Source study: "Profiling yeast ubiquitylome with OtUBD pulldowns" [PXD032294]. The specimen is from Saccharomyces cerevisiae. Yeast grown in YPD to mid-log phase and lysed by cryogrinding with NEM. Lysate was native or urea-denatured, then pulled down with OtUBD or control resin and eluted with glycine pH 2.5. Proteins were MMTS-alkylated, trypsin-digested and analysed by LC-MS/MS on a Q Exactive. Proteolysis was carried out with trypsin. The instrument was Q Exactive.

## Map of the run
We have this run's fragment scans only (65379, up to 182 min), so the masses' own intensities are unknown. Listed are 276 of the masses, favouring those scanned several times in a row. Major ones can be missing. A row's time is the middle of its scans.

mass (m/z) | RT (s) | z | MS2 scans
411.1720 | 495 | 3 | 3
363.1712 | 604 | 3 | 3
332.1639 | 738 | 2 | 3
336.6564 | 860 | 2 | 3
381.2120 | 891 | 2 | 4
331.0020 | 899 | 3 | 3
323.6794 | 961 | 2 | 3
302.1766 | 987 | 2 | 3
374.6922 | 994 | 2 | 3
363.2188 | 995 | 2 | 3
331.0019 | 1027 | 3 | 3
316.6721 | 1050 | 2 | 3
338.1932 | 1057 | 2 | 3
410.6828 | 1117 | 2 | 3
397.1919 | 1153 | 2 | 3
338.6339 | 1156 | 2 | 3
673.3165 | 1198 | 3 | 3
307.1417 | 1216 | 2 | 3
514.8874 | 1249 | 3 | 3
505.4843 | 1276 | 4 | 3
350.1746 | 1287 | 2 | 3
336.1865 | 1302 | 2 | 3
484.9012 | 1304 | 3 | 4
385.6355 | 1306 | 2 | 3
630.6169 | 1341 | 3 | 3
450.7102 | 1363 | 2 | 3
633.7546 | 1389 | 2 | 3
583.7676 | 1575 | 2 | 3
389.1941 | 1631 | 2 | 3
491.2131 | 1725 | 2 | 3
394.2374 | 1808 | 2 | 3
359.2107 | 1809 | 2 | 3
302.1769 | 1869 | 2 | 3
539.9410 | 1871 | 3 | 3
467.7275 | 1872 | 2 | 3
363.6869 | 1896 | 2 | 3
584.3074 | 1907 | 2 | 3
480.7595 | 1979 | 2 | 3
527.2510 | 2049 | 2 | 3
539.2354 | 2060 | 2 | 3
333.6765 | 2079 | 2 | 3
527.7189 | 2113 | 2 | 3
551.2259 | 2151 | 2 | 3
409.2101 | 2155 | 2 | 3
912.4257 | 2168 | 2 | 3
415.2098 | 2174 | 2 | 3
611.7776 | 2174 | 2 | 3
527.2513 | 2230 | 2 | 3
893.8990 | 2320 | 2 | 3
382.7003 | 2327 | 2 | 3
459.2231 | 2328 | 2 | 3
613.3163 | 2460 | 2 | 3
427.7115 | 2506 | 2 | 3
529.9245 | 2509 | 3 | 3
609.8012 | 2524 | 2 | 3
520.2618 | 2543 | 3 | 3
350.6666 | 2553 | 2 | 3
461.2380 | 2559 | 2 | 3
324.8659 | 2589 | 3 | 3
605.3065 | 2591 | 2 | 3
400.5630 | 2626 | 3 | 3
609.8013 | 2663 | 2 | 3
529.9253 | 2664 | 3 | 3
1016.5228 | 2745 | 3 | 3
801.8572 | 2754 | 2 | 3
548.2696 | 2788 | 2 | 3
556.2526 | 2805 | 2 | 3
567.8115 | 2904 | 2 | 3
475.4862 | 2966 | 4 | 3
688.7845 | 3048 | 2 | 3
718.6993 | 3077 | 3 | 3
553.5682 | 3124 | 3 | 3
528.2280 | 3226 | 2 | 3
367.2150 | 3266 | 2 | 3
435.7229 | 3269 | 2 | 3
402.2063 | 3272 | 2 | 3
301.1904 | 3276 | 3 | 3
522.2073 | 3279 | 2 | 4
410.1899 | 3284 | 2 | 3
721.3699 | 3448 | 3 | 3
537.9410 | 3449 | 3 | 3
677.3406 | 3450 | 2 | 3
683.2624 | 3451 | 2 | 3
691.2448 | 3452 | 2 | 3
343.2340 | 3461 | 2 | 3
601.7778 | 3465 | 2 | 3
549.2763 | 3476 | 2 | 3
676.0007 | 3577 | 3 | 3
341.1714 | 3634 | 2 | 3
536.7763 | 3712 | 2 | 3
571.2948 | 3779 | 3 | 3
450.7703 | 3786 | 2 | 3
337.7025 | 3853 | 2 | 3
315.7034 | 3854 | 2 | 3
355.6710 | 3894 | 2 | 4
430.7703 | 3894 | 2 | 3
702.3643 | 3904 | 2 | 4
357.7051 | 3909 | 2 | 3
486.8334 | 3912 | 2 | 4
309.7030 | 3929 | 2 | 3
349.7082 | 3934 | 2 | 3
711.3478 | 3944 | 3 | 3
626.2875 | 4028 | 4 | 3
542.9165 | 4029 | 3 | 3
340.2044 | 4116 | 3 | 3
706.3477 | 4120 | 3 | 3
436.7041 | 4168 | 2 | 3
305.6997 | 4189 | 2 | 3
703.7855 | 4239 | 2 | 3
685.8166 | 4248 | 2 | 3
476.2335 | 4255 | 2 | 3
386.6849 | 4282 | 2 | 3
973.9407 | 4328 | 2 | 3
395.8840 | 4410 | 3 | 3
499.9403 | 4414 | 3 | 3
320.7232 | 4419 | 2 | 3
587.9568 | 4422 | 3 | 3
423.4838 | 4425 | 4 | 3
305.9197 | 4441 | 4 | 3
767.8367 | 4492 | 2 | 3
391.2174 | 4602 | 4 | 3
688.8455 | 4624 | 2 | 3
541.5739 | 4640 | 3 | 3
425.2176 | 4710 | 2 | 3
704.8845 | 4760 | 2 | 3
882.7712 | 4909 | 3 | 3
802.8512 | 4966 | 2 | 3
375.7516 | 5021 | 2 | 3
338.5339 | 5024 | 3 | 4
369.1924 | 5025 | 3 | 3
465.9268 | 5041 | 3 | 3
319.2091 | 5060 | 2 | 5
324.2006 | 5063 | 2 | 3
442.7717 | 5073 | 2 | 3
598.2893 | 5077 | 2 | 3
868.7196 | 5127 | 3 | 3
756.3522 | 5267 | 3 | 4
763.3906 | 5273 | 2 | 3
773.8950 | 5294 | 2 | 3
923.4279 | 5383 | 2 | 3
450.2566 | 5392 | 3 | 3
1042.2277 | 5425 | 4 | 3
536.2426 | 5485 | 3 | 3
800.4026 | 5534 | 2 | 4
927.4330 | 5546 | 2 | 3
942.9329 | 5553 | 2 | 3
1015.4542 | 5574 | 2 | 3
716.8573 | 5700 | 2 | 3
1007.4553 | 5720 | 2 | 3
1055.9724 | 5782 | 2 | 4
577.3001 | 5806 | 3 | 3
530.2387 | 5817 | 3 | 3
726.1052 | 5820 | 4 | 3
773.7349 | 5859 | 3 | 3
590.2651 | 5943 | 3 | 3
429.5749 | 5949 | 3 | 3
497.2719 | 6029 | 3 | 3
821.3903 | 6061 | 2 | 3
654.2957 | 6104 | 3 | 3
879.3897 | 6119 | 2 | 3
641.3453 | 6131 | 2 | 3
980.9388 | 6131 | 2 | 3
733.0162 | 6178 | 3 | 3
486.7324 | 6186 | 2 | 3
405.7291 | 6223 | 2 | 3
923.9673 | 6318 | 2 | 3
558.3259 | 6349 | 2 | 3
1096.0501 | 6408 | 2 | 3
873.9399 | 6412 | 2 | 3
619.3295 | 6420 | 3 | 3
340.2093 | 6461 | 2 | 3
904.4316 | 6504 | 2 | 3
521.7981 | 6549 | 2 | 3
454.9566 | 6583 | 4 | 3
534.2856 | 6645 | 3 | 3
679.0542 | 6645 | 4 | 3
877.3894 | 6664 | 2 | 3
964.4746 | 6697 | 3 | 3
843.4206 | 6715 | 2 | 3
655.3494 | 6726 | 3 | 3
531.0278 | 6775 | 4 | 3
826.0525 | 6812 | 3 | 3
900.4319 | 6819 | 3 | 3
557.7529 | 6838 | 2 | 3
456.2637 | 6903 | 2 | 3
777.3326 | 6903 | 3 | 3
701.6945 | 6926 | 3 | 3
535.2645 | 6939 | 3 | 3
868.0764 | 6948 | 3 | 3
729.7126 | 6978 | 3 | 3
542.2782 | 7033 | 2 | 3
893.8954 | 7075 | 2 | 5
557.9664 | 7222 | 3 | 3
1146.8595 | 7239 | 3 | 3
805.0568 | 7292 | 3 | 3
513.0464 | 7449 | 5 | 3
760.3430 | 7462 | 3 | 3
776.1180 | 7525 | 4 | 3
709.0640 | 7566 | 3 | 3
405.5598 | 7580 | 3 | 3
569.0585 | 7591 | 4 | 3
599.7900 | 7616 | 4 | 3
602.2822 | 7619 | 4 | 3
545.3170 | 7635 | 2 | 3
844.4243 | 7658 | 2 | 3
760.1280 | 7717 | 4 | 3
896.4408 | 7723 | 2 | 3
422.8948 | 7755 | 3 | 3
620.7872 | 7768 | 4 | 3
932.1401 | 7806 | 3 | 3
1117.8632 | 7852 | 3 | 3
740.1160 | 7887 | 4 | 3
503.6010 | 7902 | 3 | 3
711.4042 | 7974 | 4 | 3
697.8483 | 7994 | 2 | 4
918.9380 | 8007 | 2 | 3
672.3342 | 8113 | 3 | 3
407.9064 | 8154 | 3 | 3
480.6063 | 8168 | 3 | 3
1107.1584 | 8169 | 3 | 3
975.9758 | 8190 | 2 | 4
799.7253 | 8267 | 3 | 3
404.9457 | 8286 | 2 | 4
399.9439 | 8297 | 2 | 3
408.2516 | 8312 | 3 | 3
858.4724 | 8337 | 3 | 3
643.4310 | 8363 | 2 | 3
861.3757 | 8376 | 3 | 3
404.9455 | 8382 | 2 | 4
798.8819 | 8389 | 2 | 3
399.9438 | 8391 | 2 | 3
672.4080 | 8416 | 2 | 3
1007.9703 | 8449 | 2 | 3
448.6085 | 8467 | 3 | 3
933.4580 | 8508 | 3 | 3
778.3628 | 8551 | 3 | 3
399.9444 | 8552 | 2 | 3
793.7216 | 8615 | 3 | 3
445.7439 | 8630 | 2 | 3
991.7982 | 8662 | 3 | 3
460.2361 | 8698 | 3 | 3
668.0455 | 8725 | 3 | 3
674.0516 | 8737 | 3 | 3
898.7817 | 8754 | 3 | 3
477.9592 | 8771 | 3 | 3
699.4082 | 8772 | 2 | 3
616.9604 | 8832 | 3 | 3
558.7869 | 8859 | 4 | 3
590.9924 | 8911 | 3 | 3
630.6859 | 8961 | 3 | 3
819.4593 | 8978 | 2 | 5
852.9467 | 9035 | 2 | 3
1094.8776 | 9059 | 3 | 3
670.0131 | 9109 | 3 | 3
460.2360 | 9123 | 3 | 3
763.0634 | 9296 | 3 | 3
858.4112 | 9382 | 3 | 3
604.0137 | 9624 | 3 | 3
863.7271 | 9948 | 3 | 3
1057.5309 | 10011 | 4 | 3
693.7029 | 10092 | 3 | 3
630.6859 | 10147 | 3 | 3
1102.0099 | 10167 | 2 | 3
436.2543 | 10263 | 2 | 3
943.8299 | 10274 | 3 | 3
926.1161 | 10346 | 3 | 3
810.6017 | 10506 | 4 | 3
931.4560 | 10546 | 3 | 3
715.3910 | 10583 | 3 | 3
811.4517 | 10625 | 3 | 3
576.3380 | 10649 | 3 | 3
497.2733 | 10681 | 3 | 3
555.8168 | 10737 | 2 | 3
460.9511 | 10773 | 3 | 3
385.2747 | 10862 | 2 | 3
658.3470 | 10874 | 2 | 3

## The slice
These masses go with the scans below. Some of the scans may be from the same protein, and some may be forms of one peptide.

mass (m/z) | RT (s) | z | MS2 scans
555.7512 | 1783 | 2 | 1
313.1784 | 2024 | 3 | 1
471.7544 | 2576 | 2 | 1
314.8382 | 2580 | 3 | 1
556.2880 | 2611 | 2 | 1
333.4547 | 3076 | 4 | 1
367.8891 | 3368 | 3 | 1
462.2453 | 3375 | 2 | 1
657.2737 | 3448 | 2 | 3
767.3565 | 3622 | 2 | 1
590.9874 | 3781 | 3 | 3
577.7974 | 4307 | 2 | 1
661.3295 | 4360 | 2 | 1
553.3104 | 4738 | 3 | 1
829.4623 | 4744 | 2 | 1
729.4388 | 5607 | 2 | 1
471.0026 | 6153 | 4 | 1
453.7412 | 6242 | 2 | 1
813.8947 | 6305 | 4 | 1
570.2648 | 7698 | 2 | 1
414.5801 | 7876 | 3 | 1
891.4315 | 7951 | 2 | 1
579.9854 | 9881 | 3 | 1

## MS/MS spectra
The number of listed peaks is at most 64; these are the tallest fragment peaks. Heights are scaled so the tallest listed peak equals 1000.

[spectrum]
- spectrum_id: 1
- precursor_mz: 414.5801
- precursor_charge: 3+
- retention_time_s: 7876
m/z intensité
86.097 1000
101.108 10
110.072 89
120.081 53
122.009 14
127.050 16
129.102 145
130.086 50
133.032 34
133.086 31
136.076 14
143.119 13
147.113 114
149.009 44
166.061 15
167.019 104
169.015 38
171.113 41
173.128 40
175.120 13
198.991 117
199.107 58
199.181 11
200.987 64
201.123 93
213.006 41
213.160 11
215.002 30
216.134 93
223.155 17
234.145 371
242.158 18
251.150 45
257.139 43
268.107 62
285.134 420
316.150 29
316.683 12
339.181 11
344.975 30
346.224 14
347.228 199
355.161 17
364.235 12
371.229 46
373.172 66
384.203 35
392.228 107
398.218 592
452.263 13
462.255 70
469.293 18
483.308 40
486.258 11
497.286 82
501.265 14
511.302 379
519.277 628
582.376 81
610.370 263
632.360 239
Peaks accounted for: 147.113 y1 +K, 234.145 y2 +S, 347.228 y3 +I, 462.255 y4 +D, 519.277 y5 +G, 632.360 y6 +L, 316.683 y6^2, 285.134 b2 +FH, 398.218 b3 +I, 511.302 b4 +L, 610.370 b5 +V, 129.102 y1-H2O, 130.086 y1-NH3, 216.134 y2-H2O, 501.265 y5-H2O, 257.139 a2, 483.308 a4, 582.376 a5, 143.119 internal LG-CO, 171.113 internal LG, 173.128 internal IS-CO, 201.123 internal IS, 213.160 internal LV, 223.155 internal HI-CO, 251.150 internal HI, 316.150 internal DIS, 364.235 internal HIL, 373.172 internal GDIS, 86.097 imm L/I, 101.108 imm K, 110.072 imm H, 120.081 imm F
What it could be:
  FHILVLGDISK	secure

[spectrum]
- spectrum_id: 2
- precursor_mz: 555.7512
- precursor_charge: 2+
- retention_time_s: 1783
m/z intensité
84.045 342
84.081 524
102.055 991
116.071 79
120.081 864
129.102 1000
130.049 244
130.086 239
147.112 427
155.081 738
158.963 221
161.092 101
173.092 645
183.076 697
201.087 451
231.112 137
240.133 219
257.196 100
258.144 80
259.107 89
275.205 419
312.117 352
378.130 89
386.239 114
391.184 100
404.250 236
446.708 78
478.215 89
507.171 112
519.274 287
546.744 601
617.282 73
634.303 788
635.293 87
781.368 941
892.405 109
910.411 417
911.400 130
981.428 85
Peaks accounted for: 147.112 y1 +K, 275.205 y2 +K, 404.250 y3 +E, 519.274 y4 +D, 634.303 y5 +D, 781.368 y6 +F, 391.184 y6^2, 910.411 y7 +E, 201.087 b2 +EA, 129.102 y1-H2O, 130.086 y1-NH3, 257.196 y2-H2O, 386.239 y3-H2O, 617.282 y5-NH3, 892.405 y7-H2O, 446.708 y7-H2O^2, 183.076 b2-H2O, 312.117 b3-H2O, 102.055 a1, 173.092 a2, 546.744 p-H2O^2, 240.133 internal EK-H2O, 258.144 internal EK, 378.130 internal FDD, 507.171 internal EFDD, 84.045 imm E-H2O, 84.081 imm K-NH3, 120.081 imm F
What it could be:
  EAEFDDEKK	secure

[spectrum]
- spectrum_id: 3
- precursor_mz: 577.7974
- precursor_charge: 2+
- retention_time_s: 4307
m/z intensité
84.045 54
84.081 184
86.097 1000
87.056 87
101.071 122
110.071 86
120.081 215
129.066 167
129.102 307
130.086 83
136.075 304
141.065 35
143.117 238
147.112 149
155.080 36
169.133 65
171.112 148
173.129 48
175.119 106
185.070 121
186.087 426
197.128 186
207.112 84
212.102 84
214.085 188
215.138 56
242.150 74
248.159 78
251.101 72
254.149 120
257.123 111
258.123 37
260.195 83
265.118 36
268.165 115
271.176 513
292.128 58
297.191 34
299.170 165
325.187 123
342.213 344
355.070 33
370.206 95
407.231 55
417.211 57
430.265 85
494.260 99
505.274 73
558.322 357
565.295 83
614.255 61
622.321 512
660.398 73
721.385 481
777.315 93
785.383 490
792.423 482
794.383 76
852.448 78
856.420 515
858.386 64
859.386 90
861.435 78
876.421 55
Peaks accounted for: 147.112 y1 +K, 260.195 y2 +L, 407.231 y3 +M[Oxidation], 494.260 y4 +S, 565.295 y5 +A, 622.321 y6 +G, 785.383 y7 +Y, 856.420 y8 +A, 129.066 b2 +GA, 186.087 b3 +G, 299.170 b4 +L, 370.206 b5 +A, 129.102 y1-H2O, 130.086 y1-NH3, 430.265 y4-CH4SO, 558.322 y6-CH4SO, 721.385 y7-CH4SO, 792.423 y8-CH4SO, 101.071 a2, 271.176 a4, 342.213 a5, 143.117 internal GL-CO, 171.112 internal GL, 242.150 internal AGL, 292.128 internal AYG, 84.081 imm K-NH3, 86.097 imm L/I, 136.075 imm Y
What it could be:
  GAGLAYGASM[Oxidation]LK	secure

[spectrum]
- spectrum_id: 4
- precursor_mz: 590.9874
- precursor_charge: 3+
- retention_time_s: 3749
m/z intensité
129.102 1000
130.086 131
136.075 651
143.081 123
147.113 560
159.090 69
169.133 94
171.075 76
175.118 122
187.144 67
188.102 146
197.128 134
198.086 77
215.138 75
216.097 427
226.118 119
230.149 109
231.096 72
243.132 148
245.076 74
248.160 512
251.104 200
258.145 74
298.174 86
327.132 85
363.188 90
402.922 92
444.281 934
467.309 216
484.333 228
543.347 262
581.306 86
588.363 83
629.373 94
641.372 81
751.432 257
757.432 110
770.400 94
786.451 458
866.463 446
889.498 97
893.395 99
Peaks accounted for: none
What it could be: unidentified

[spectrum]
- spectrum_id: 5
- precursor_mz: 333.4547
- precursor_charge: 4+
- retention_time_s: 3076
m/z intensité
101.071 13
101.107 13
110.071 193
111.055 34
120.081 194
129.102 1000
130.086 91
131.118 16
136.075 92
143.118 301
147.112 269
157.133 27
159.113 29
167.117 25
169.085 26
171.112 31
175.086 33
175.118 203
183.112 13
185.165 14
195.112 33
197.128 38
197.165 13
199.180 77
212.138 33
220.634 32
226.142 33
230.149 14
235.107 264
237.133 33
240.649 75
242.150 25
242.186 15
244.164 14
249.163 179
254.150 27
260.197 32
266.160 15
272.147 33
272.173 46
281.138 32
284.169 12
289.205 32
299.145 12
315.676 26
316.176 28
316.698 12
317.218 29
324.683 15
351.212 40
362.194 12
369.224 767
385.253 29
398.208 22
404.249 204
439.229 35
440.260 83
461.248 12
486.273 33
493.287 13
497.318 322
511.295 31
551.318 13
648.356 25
Peaks accounted for: 147.112 y1 +K, 284.169 y2 +H, 398.208 y3 +N, 511.295 y4 +I, 648.356 y5 +H, 324.683 y5^2, 230.149 b2 +TK, 129.102 y1-H2O, 130.086 y1-NH3, 266.160 y2-H2O, 493.287 y4-H2O, 486.273 y8-NH3^2, 212.138 b2-H2O, 101.071 imm Q, 101.107 imm K, 110.071 imm H
What it could be:
  TKLQLVHINHK	probable

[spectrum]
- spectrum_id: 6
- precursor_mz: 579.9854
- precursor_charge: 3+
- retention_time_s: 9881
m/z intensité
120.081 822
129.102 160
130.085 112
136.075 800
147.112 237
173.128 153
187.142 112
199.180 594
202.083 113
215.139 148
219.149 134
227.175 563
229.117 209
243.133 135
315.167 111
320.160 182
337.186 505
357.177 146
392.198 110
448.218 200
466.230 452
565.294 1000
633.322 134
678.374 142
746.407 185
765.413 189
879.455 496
Peaks accounted for: 147.112 y1 +K, 337.186 y2 +W[Trp->Kynurenin], 466.230 y3 +E, 565.294 y4 +V, 678.374 y5 +I, 765.413 y6 +S, 879.455 y7 +N, 227.175 b2 +IL, 746.407 b6, 129.102 y1-H2O, 130.085 y1-NH3, 320.160 y2-NH3, 448.218 y3-H2O, 199.180 a2, 202.083 internal NS, 215.139 internal LE-CO, 229.117 internal VE, 243.133 internal LE, 315.167 internal LNS, 357.177 internal LEN, 136.075 imm Y
What it could be:
  ILLENYLNSIVEW[Trp->Kynurenin]K	probable

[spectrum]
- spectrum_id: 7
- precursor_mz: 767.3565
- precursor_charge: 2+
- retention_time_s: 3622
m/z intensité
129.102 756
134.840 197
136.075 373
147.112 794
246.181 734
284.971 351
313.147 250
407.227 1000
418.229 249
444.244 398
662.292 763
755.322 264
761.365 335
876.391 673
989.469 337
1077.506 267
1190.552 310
Peaks accounted for: 147.112 y1 +K, 246.181 y2 +V, 418.229 y4 +GD, 662.292 y6 +ED, 761.365 y7 +V, 876.391 y8 +D, 989.469 y9 +L, 1190.552 y11 +NS, 129.102 y1-H2O, 755.322 b8-H2O
What it could be:
  QGASNSLDVEDGDVK	secure

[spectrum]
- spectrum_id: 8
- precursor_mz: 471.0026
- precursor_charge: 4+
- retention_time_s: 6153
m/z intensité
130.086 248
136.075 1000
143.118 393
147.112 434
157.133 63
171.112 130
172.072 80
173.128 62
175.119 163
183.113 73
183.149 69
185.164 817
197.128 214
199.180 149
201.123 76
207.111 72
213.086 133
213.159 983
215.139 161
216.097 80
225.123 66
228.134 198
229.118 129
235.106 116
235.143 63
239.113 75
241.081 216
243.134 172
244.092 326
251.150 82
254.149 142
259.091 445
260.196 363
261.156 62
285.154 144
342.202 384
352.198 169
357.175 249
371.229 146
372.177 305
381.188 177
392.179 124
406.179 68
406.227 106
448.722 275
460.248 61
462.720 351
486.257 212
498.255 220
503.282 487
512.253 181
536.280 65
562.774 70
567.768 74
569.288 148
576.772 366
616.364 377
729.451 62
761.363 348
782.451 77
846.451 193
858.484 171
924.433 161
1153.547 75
Peaks accounted for: 147.112 y1 +K, 260.196 y2 +I, 503.282 y4 +NE, 616.364 y5 +L, 729.451 y6 +L, 858.484 y7 +E, 171.112 b2 +LG, 761.363 b7, 381.188 b7^2, 924.433 b8 +Y, 462.720 b8^2, 512.253 b9^2 +V, 576.772 b10^2 +E, 460.248 b12^3 +LL, 498.255 b13^3 +N, 130.086 y1-NH3, 371.229 y3-H2O, 486.257 y4-NH3, 372.177 b7-H2O^2, 567.768 b10-H2O^2, 143.118 a2, 201.123 internal VE-CO, 215.139 internal EL-CO, 216.097 internal QS, 225.123 internal EL-H2O, 228.134 internal LN, 229.118 internal VE, 239.113 internal HT, 243.134 internal EL, 244.092 internal NE, 342.202 internal VEL, 357.175 internal LNE, 392.179 internal YVE, 136.075 imm Y
What it could be:
  LGQSHTHYVELLNEIK	secure

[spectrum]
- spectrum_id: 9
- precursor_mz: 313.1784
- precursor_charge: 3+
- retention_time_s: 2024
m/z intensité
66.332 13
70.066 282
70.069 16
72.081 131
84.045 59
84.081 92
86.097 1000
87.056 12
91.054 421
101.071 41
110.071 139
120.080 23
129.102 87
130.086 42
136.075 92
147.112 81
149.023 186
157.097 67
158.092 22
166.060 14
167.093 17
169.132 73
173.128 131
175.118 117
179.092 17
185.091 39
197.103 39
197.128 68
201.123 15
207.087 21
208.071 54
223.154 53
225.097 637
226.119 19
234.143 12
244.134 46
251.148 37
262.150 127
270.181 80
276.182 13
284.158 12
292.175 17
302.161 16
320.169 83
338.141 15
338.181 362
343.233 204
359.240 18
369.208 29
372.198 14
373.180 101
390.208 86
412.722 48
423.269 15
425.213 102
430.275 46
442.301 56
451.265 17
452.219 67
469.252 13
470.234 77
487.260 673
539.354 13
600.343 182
Peaks accounted for: 175.118 y1 +R, 262.150 y2 +S, 390.208 y3 +Q, 487.260 y4 +P, 244.134 y4^2, 600.343 y5 +I, 369.208 y6^2 +H, 412.722 y7^2 +S, 201.123 b2 +LS, 338.181 b3 +H, 451.265 b4 +I, 158.092 y1-NH3, 372.198 y3-H2O, 373.180 y3-NH3, 469.252 y4-H2O, 470.234 y4-NH3, 320.169 b3-H2O, 173.128 a2, 423.269 a4, 197.103 internal SH-CO, 207.087 internal SH-H2O, 223.154 internal HI-CO, 225.097 internal SH, 226.119 internal PQ, 251.148 internal HI, 70.066 imm P, 84.045 imm Q-NH3, 86.097 imm L/I, 101.071 imm Q, 110.071 imm H
What it could be:
  LSHIPQSR	secure

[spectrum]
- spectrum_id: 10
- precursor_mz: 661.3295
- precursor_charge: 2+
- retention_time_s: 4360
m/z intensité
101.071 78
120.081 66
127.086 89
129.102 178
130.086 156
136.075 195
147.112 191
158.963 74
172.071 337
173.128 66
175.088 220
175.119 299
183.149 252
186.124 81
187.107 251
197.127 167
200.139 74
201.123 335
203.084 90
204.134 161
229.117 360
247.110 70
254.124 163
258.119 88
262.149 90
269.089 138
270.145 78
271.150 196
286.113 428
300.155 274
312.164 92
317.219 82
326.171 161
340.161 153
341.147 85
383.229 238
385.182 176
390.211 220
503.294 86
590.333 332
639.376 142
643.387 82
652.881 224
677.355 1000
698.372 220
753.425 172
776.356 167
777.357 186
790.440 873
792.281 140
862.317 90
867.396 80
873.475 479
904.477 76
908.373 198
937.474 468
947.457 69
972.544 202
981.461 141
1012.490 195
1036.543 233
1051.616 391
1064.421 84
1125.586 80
Peaks accounted for: 175.119 y1 +R, 390.211 y3 +TN, 503.294 y4 +L, 677.355 y6 +SS, 790.440 y7 +L, 937.474 y8 +M[Oxidation], 1036.543 y9 +V, 172.071 b2 +NG, 286.113 b3 +N, 385.182 b4 +V, 271.150 y2-H2O, 873.475 y8-CH4SO, 972.544 y9-CH4SO, 269.089 b3-NH3, 258.119 a3
What it could be:
  NGNVM[Oxidation]LSSLTNR	secure

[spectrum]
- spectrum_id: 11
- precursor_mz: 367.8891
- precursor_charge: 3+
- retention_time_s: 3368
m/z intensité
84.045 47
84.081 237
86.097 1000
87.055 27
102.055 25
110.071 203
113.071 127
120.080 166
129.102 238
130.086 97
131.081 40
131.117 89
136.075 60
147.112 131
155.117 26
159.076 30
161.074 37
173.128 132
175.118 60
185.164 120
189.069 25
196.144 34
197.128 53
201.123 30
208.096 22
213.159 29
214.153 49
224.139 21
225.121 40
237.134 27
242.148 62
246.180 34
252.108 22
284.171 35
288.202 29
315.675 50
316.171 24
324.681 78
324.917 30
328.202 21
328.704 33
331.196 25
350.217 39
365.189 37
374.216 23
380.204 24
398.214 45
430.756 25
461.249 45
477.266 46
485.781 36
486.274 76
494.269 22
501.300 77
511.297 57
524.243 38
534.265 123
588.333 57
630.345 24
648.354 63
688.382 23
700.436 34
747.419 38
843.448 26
Relative to scan 5, the neutral mass is about 229.14 Da lighter. Shared peaks include that scan's y1, y2, y3, y4, y5 and y5^2.
Peaks accounted for: 147.112 y1 +K, 284.171 y2 +H, 398.214 y3 +N, 511.297 y4 +I, 648.354 y5 +H, 324.681 y5^2, 747.419 y6 +V, 374.216 y6^2, 430.756 y7^2 +L, 242.148 b2 +LQ, 129.102 y1-H2O, 130.086 y1-NH3, 380.204 y3-H2O, 494.269 y4-NH3, 316.171 y5-NH3^2, 486.274 y8-NH3^2, 224.139 b2-H2O, 225.121 b2-NH3, 214.153 a2, 185.164 internal LV-CO, 213.159 internal LV, 237.134 internal VH, 252.108 internal NH, 350.217 internal LVH, 365.189 internal HIN, 84.045 imm Q-NH3, 84.081 imm K-NH3, 86.097 imm L/I, 87.055 imm N, 110.071 imm H
What it could be:
  LQLVHINHK	secure

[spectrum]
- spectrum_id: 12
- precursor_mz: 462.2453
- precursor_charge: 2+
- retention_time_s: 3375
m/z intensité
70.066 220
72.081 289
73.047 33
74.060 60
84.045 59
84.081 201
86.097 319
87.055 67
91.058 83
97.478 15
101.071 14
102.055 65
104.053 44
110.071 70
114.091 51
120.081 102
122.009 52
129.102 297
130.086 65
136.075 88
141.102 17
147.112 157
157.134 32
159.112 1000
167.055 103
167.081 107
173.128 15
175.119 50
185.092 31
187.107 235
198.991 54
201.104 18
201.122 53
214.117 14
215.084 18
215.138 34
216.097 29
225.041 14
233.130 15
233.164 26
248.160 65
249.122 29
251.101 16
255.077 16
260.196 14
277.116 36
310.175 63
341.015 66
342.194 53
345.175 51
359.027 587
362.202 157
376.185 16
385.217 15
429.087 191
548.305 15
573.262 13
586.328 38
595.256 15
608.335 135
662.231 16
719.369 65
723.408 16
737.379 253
Peaks accounted for: 147.112 y1 +K, 248.160 y2 +T, 362.202 y3 +N, 608.335 y5 +FV, 737.379 y6 +E, 187.107 b2 +SV, 129.102 y1-H2O, 130.086 y1-NH3, 345.175 y3-NH3, 719.369 y6-H2O, 159.112 a2, 214.117 internal VN, 216.097 internal NT, 249.122 internal EF-CO, 277.116 internal EF, 376.185 internal VEF, 72.081 imm V, 74.060 imm T, 84.045 imm E-H2O, 84.081 imm K-NH3, 87.055 imm N, 102.055 imm E, 120.081 imm F
What it could be:
  SVEFVNTK	secure

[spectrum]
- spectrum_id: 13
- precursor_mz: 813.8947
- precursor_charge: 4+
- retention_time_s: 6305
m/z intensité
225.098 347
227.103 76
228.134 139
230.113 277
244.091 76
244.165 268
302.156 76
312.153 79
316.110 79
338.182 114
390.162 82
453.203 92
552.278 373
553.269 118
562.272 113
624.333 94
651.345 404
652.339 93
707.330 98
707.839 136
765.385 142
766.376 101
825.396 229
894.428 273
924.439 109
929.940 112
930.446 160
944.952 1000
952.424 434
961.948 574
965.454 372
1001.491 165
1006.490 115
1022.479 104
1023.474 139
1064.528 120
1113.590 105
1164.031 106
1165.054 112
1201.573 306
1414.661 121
Peaks accounted for: 244.165 y2 +PK, 965.454 y10, 1064.528 y11 +V, 1201.573 y12 +H, 944.952 y18^2, 1001.491 y19^2 +L, 225.098 b2 +SH, 338.182 b3 +I, 453.203 b4 +D, 552.278 b5 +V, 651.345 b6 +V, 765.385 b7 +N, 894.428 b8 +E, 1022.479 b9 +Q, 562.272 b10^2 +T, 553.269 b10-H2O^2, 230.113 internal QT, 244.091 internal NE, 390.162 internal TNSS
What it could be:
  SHIDVVNEQTQLPVSFQEHVSSGTTNSSPK	probable

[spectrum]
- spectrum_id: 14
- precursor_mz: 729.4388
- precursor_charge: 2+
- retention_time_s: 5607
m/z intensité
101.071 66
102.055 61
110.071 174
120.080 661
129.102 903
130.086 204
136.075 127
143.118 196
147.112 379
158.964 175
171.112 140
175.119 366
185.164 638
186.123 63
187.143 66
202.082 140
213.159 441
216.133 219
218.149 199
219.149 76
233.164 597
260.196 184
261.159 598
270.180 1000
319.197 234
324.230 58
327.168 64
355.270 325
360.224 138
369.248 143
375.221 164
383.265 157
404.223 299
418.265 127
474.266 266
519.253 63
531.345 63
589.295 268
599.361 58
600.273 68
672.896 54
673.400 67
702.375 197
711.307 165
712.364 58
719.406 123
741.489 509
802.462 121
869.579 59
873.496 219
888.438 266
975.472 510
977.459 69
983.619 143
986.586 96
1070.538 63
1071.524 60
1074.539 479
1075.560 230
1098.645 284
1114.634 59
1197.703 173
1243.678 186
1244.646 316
Peaks accounted for: 147.112 y1 +K, 218.149 y2 +A, 319.197 y3 +T, 418.265 y4 +V, 531.345 y5 +I, 741.489 y7 +PI, 869.579 y8 +K, 983.619 y9 +N, 1098.645 y10 +D, 1197.703 y11 +V, 599.361 y11^2, 672.896 y12^2 +F, 261.159 b2 +IF, 360.224 b3 +V, 589.295 b5 +DN, 129.102 y1-H2O, 130.086 y1-NH3, 233.164 a2, 324.230 internal PII, 120.080 imm F, 673.400 y12^2 M+1
What it could be:
  IFVDNKPIIVTAK	secure

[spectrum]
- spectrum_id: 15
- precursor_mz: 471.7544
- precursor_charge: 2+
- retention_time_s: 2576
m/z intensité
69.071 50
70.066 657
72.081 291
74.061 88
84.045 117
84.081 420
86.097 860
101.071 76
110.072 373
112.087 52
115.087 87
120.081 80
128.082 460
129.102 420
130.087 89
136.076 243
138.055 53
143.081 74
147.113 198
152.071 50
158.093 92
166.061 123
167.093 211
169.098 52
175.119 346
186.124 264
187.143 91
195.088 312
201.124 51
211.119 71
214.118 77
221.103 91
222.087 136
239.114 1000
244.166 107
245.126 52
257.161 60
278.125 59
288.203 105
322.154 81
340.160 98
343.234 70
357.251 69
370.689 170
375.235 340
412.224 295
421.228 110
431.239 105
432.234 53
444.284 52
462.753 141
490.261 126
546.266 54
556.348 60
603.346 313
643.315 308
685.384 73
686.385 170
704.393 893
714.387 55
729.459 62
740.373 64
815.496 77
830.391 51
Peaks accounted for: 175.119 y1 +R, 375.235 y3 +LS, 490.261 y4 +D, 603.346 y5 +I, 704.393 y6 +T, 421.228 y7^2 +H, 239.114 b2 +TH, 340.160 b3 +T, 158.093 y1-NH3, 245.126 y2-NH3, 686.385 y6-H2O, 412.224 y7-H2O^2, 221.103 b2-H2O, 322.154 b3-H2O, 74.061 a1, 211.119 a2, 201.124 internal LS, 86.097 imm L/I, 110.072 imm H, 112.087 imm R-NH3
What it could be:
  THTIDLSR	secure

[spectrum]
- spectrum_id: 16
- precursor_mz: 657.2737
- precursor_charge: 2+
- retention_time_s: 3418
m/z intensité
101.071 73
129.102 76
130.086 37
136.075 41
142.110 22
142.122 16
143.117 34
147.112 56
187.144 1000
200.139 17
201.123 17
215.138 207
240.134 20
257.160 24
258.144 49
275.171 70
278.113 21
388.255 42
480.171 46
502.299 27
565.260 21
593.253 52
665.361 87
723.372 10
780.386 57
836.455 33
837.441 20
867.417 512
Peaks accounted for: none
What it could be: none found

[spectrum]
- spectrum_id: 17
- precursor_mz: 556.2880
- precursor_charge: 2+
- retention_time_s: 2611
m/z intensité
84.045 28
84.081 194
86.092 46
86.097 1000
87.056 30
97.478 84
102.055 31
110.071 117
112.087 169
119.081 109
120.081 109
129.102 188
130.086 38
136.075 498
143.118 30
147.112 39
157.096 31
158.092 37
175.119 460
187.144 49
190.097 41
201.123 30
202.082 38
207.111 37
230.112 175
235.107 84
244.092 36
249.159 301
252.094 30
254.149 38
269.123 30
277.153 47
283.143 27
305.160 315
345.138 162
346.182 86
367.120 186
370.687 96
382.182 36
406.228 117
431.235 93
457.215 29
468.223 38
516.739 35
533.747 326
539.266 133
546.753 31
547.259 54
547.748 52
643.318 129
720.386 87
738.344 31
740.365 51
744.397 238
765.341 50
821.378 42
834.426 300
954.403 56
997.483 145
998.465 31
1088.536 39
Peaks accounted for: none
What it could be: unknown

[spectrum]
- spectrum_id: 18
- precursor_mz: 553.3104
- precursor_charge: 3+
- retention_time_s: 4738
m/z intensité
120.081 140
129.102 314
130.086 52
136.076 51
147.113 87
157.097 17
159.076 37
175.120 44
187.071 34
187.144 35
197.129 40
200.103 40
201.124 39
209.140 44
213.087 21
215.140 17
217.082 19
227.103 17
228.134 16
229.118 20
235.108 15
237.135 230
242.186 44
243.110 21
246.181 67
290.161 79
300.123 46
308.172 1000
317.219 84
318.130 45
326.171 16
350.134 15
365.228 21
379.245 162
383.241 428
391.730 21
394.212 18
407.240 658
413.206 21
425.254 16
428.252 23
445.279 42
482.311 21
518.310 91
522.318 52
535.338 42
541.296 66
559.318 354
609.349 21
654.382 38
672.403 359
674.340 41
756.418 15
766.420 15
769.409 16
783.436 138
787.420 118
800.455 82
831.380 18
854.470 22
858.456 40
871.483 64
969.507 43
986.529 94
Peaks accounted for: 147.113 y1 +K, 317.219 y3 +GL, 445.279 y4 +Q, 800.455 y7 +QIN, 871.483 y8 +A, 242.186 b2 +LK, 559.318 b5 +SET, 672.403 b6 +I, 787.420 b7 +D, 394.212 b7^2, 858.456 b8 +A, 986.529 b9 +Q, 756.418 b14^2, 129.102 y1-H2O, 130.086 y1-NH3, 428.252 y4-NH3, 783.436 y7-NH3, 854.470 y8-NH3, 541.296 b5-H2O, 654.382 b6-H2O, 769.409 b7-H2O, 969.507 b9-NH3, 318.130 internal SET
What it could be:
  LKSETIDAQINQGLK	secure

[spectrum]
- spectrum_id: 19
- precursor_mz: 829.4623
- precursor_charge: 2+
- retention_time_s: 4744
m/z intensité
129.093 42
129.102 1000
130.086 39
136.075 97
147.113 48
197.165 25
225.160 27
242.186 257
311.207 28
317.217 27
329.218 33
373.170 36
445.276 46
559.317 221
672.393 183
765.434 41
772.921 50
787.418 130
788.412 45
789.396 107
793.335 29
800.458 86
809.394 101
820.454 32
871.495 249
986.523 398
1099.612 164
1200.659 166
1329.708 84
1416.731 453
Same neutral mass as scan 18, in a different charge state and at about the same time. Shared peaks include scan 18's b6, b7, b9, y1, y3, y4, y7 and y8.
Peaks accounted for: 147.113 y1 +K, 317.217 y3 +GL, 445.276 y4 +Q, 800.458 y7 +QIN, 871.495 y8 +A, 1200.659 y11 +TID, 1329.708 y12 +E, 1416.731 y13 +S, 772.921 y14^2 +K, 242.186 b2 +LK, 329.218 b3 +S, 672.393 b6 +ETI, 787.418 b7 +D, 986.523 b9 +AQ, 1099.612 b10 +I, 129.102 y1-H2O, 130.086 y1-NH3, 225.160 b2-NH3, 311.207 b3-H2O, 820.454 p-H2O^2
What it could be:
  LKSETIDAQINQGLK	secure

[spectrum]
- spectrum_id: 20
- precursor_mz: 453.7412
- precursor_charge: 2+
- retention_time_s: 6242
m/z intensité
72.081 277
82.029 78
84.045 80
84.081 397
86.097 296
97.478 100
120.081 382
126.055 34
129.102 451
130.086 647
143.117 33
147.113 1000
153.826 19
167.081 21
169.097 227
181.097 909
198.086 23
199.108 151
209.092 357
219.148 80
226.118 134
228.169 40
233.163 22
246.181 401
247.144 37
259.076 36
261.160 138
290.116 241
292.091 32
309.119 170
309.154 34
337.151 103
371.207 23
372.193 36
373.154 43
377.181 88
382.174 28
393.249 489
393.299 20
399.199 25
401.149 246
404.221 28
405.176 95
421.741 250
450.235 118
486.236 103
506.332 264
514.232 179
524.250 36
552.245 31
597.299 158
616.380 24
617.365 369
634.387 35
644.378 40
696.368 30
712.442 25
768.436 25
Peaks accounted for: none
What it could be: no peptide assigned

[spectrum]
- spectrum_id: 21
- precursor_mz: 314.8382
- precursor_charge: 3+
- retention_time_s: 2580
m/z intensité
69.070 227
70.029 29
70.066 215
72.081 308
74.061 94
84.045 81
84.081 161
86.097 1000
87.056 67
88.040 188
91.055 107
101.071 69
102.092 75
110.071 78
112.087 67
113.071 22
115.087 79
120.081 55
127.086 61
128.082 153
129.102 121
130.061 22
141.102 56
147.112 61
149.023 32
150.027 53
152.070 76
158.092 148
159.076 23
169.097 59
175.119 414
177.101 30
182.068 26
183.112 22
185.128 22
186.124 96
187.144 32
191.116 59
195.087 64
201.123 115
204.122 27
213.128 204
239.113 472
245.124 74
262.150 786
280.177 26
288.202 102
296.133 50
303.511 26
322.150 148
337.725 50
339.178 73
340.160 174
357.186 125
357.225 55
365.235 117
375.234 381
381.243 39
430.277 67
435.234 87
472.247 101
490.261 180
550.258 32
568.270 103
The same neutral mass as scan 15, at another charge and at about the same time. The peaks in common include scan 15's b2, b3, y1, y3 and y4.
Peaks accounted for: 175.119 y1 +R, 262.150 y2 +S, 375.234 y3 +L, 490.261 y4 +D, 239.113 b2 +TH, 340.160 b3 +T, 568.270 b5 +ID, 158.092 y1-NH3, 245.124 y2-NH3, 357.225 y3-H2O, 472.247 y4-H2O, 322.150 b3-H2O, 435.234 b4-H2O, 550.258 b5-H2O, 74.061 a1, 183.112 internal LS-H2O, 201.123 internal LS, 86.097 imm L/I, 88.040 imm D, 110.071 imm H, 112.087 imm R-NH3
What it could be:
  THTIDLSR	secure

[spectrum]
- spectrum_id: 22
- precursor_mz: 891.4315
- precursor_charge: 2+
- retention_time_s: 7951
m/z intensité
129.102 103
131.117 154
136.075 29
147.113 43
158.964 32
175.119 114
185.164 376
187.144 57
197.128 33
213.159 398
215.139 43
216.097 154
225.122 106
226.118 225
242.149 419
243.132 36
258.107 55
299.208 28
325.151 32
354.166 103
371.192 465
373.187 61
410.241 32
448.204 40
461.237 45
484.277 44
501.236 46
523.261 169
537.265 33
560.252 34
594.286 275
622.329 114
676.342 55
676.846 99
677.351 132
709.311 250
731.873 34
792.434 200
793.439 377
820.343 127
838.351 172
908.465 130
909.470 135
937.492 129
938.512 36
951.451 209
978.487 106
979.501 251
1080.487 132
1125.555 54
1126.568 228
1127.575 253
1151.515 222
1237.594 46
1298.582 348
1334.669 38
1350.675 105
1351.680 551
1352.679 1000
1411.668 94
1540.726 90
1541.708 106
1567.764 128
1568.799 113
Peaks accounted for: 147.113 y1 +K, 537.265 y4 +NFE, 594.286 y5 +G, 709.311 y6 +N[Deamidated], 838.351 y7 +E, 1080.487 y9 +EI, 1151.515 y10 +A, 1298.582 y11 +F, 1411.668 y12 +I, 1540.726 y13 +E, 242.149 b2 +LQ, 371.192 b3 +E, 484.277 b4 +I, 129.102 y1-H2O, 820.343 y7-H2O, 225.122 b2-NH3, 354.166 b3-NH3, 461.237 internal EIFA
What it could be:
  LQEIFAEIEN[Deamidated]GNFEK	secure

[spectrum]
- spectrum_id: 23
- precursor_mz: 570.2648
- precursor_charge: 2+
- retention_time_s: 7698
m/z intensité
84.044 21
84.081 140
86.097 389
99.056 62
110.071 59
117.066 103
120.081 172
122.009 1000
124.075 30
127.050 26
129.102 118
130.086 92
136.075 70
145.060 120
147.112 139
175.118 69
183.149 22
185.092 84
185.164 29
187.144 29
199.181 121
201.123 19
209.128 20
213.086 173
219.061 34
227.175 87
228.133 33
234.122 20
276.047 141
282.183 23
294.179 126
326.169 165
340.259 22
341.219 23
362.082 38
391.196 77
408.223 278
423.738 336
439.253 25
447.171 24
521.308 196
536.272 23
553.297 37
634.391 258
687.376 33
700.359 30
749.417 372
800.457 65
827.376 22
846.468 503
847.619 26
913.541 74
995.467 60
Peaks accounted for: 147.112 y1 +K, 294.179 y2 +F, 408.223 y3 +N, 521.308 y4 +I, 634.391 y5 +L, 749.417 y6 +D, 846.468 y7 +P, 423.738 y7^2, 995.467 y8 +C[Methylthio], 145.060 b2 +GS, 129.102 y1-H2O, 130.086 y1-NH3, 391.196 y3-NH3, 127.050 b2-H2O, 276.047 b3-H2O, 117.066 a2, 185.092 internal PD-CO, 199.181 internal LI-CO, 213.086 internal PD, 227.175 internal LI, 228.133 internal IN, 326.169 internal PDL, 341.219 internal LIN, 362.082 internal C[Methylthio]PD, 439.253 internal PDLI, 553.297 internal PDLIN, 700.359 internal PDLINF, 84.081 imm K-NH3, 86.097 imm L/I, 120.081 imm F
What it could be:
  GSC[Methylthio]PDLINFK	secure

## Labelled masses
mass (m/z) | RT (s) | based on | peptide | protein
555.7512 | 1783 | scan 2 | EAEFDDEKK | YOL098C
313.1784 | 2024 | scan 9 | LSHIPQSR | YOL098C
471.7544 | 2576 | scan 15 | THTIDLSR | YOL098C
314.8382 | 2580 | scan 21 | THTIDLSR | YOL098C
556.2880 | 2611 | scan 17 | unlabelled | -
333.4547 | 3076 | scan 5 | TKLQLVHINHK | YOL098C
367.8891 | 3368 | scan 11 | LQLVHINHK | YOL098C
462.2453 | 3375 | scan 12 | SVEFVNTK | YOL098C
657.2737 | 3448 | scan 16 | unlabelled | -
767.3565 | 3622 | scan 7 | QGASNSLDVEDGDVK | NCS2
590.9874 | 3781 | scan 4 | unlabelled | -
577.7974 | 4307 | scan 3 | GAGLAYGASM[Oxidation]LK | YOL098C
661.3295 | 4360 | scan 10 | NGNVM[Oxidation]LSSLTNR | YOL098C
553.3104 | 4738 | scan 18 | LKSETIDAQINQGLK | YOL098C
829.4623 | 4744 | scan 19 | LKSETIDAQINQGLK | YOL098C
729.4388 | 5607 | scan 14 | IFVDNKPIIVTAK | YOL098C
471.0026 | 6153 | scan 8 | LGQSHTHYVELLNEIK | NCS2
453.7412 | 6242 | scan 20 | unlabelled | -
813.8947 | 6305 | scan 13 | SHIDVVNEQTQLPVSFQEHVSSGTTNSSPK | WHI4
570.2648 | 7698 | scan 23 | GSC[Methylthio]PDLINFK | YOL098C
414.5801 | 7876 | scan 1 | FHILVLGDISK | YOL098C
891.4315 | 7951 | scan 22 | LQEIFAEIEN[Deamidated]GNFEK | YOL098C
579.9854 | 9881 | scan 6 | ILLENYLNSIVEW[Trp->Kynurenin]K | YOL098C

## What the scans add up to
- Scans 1, 2, 3, 5, 6, 9, 10, 11, 12, 14, 15, 18, 19, 21, 22 and 23: 14 peptides of Uncharacterized protein YOL098C (YOL098C, Q12496). These scans cover residues 27-37, 254-261, 366-373, 443-455, 476-484, 518-525, 621-645, 676-689, 691-702, 723-737, 757-767 and 867-878 of its 1037 residues.
- Scans 7 and 8: 2 peptides of Cytoplasmic tRNA 2-thiolation protein 2 (NCS2, P53923). These scans cover residues 409-439 of its 493 residues.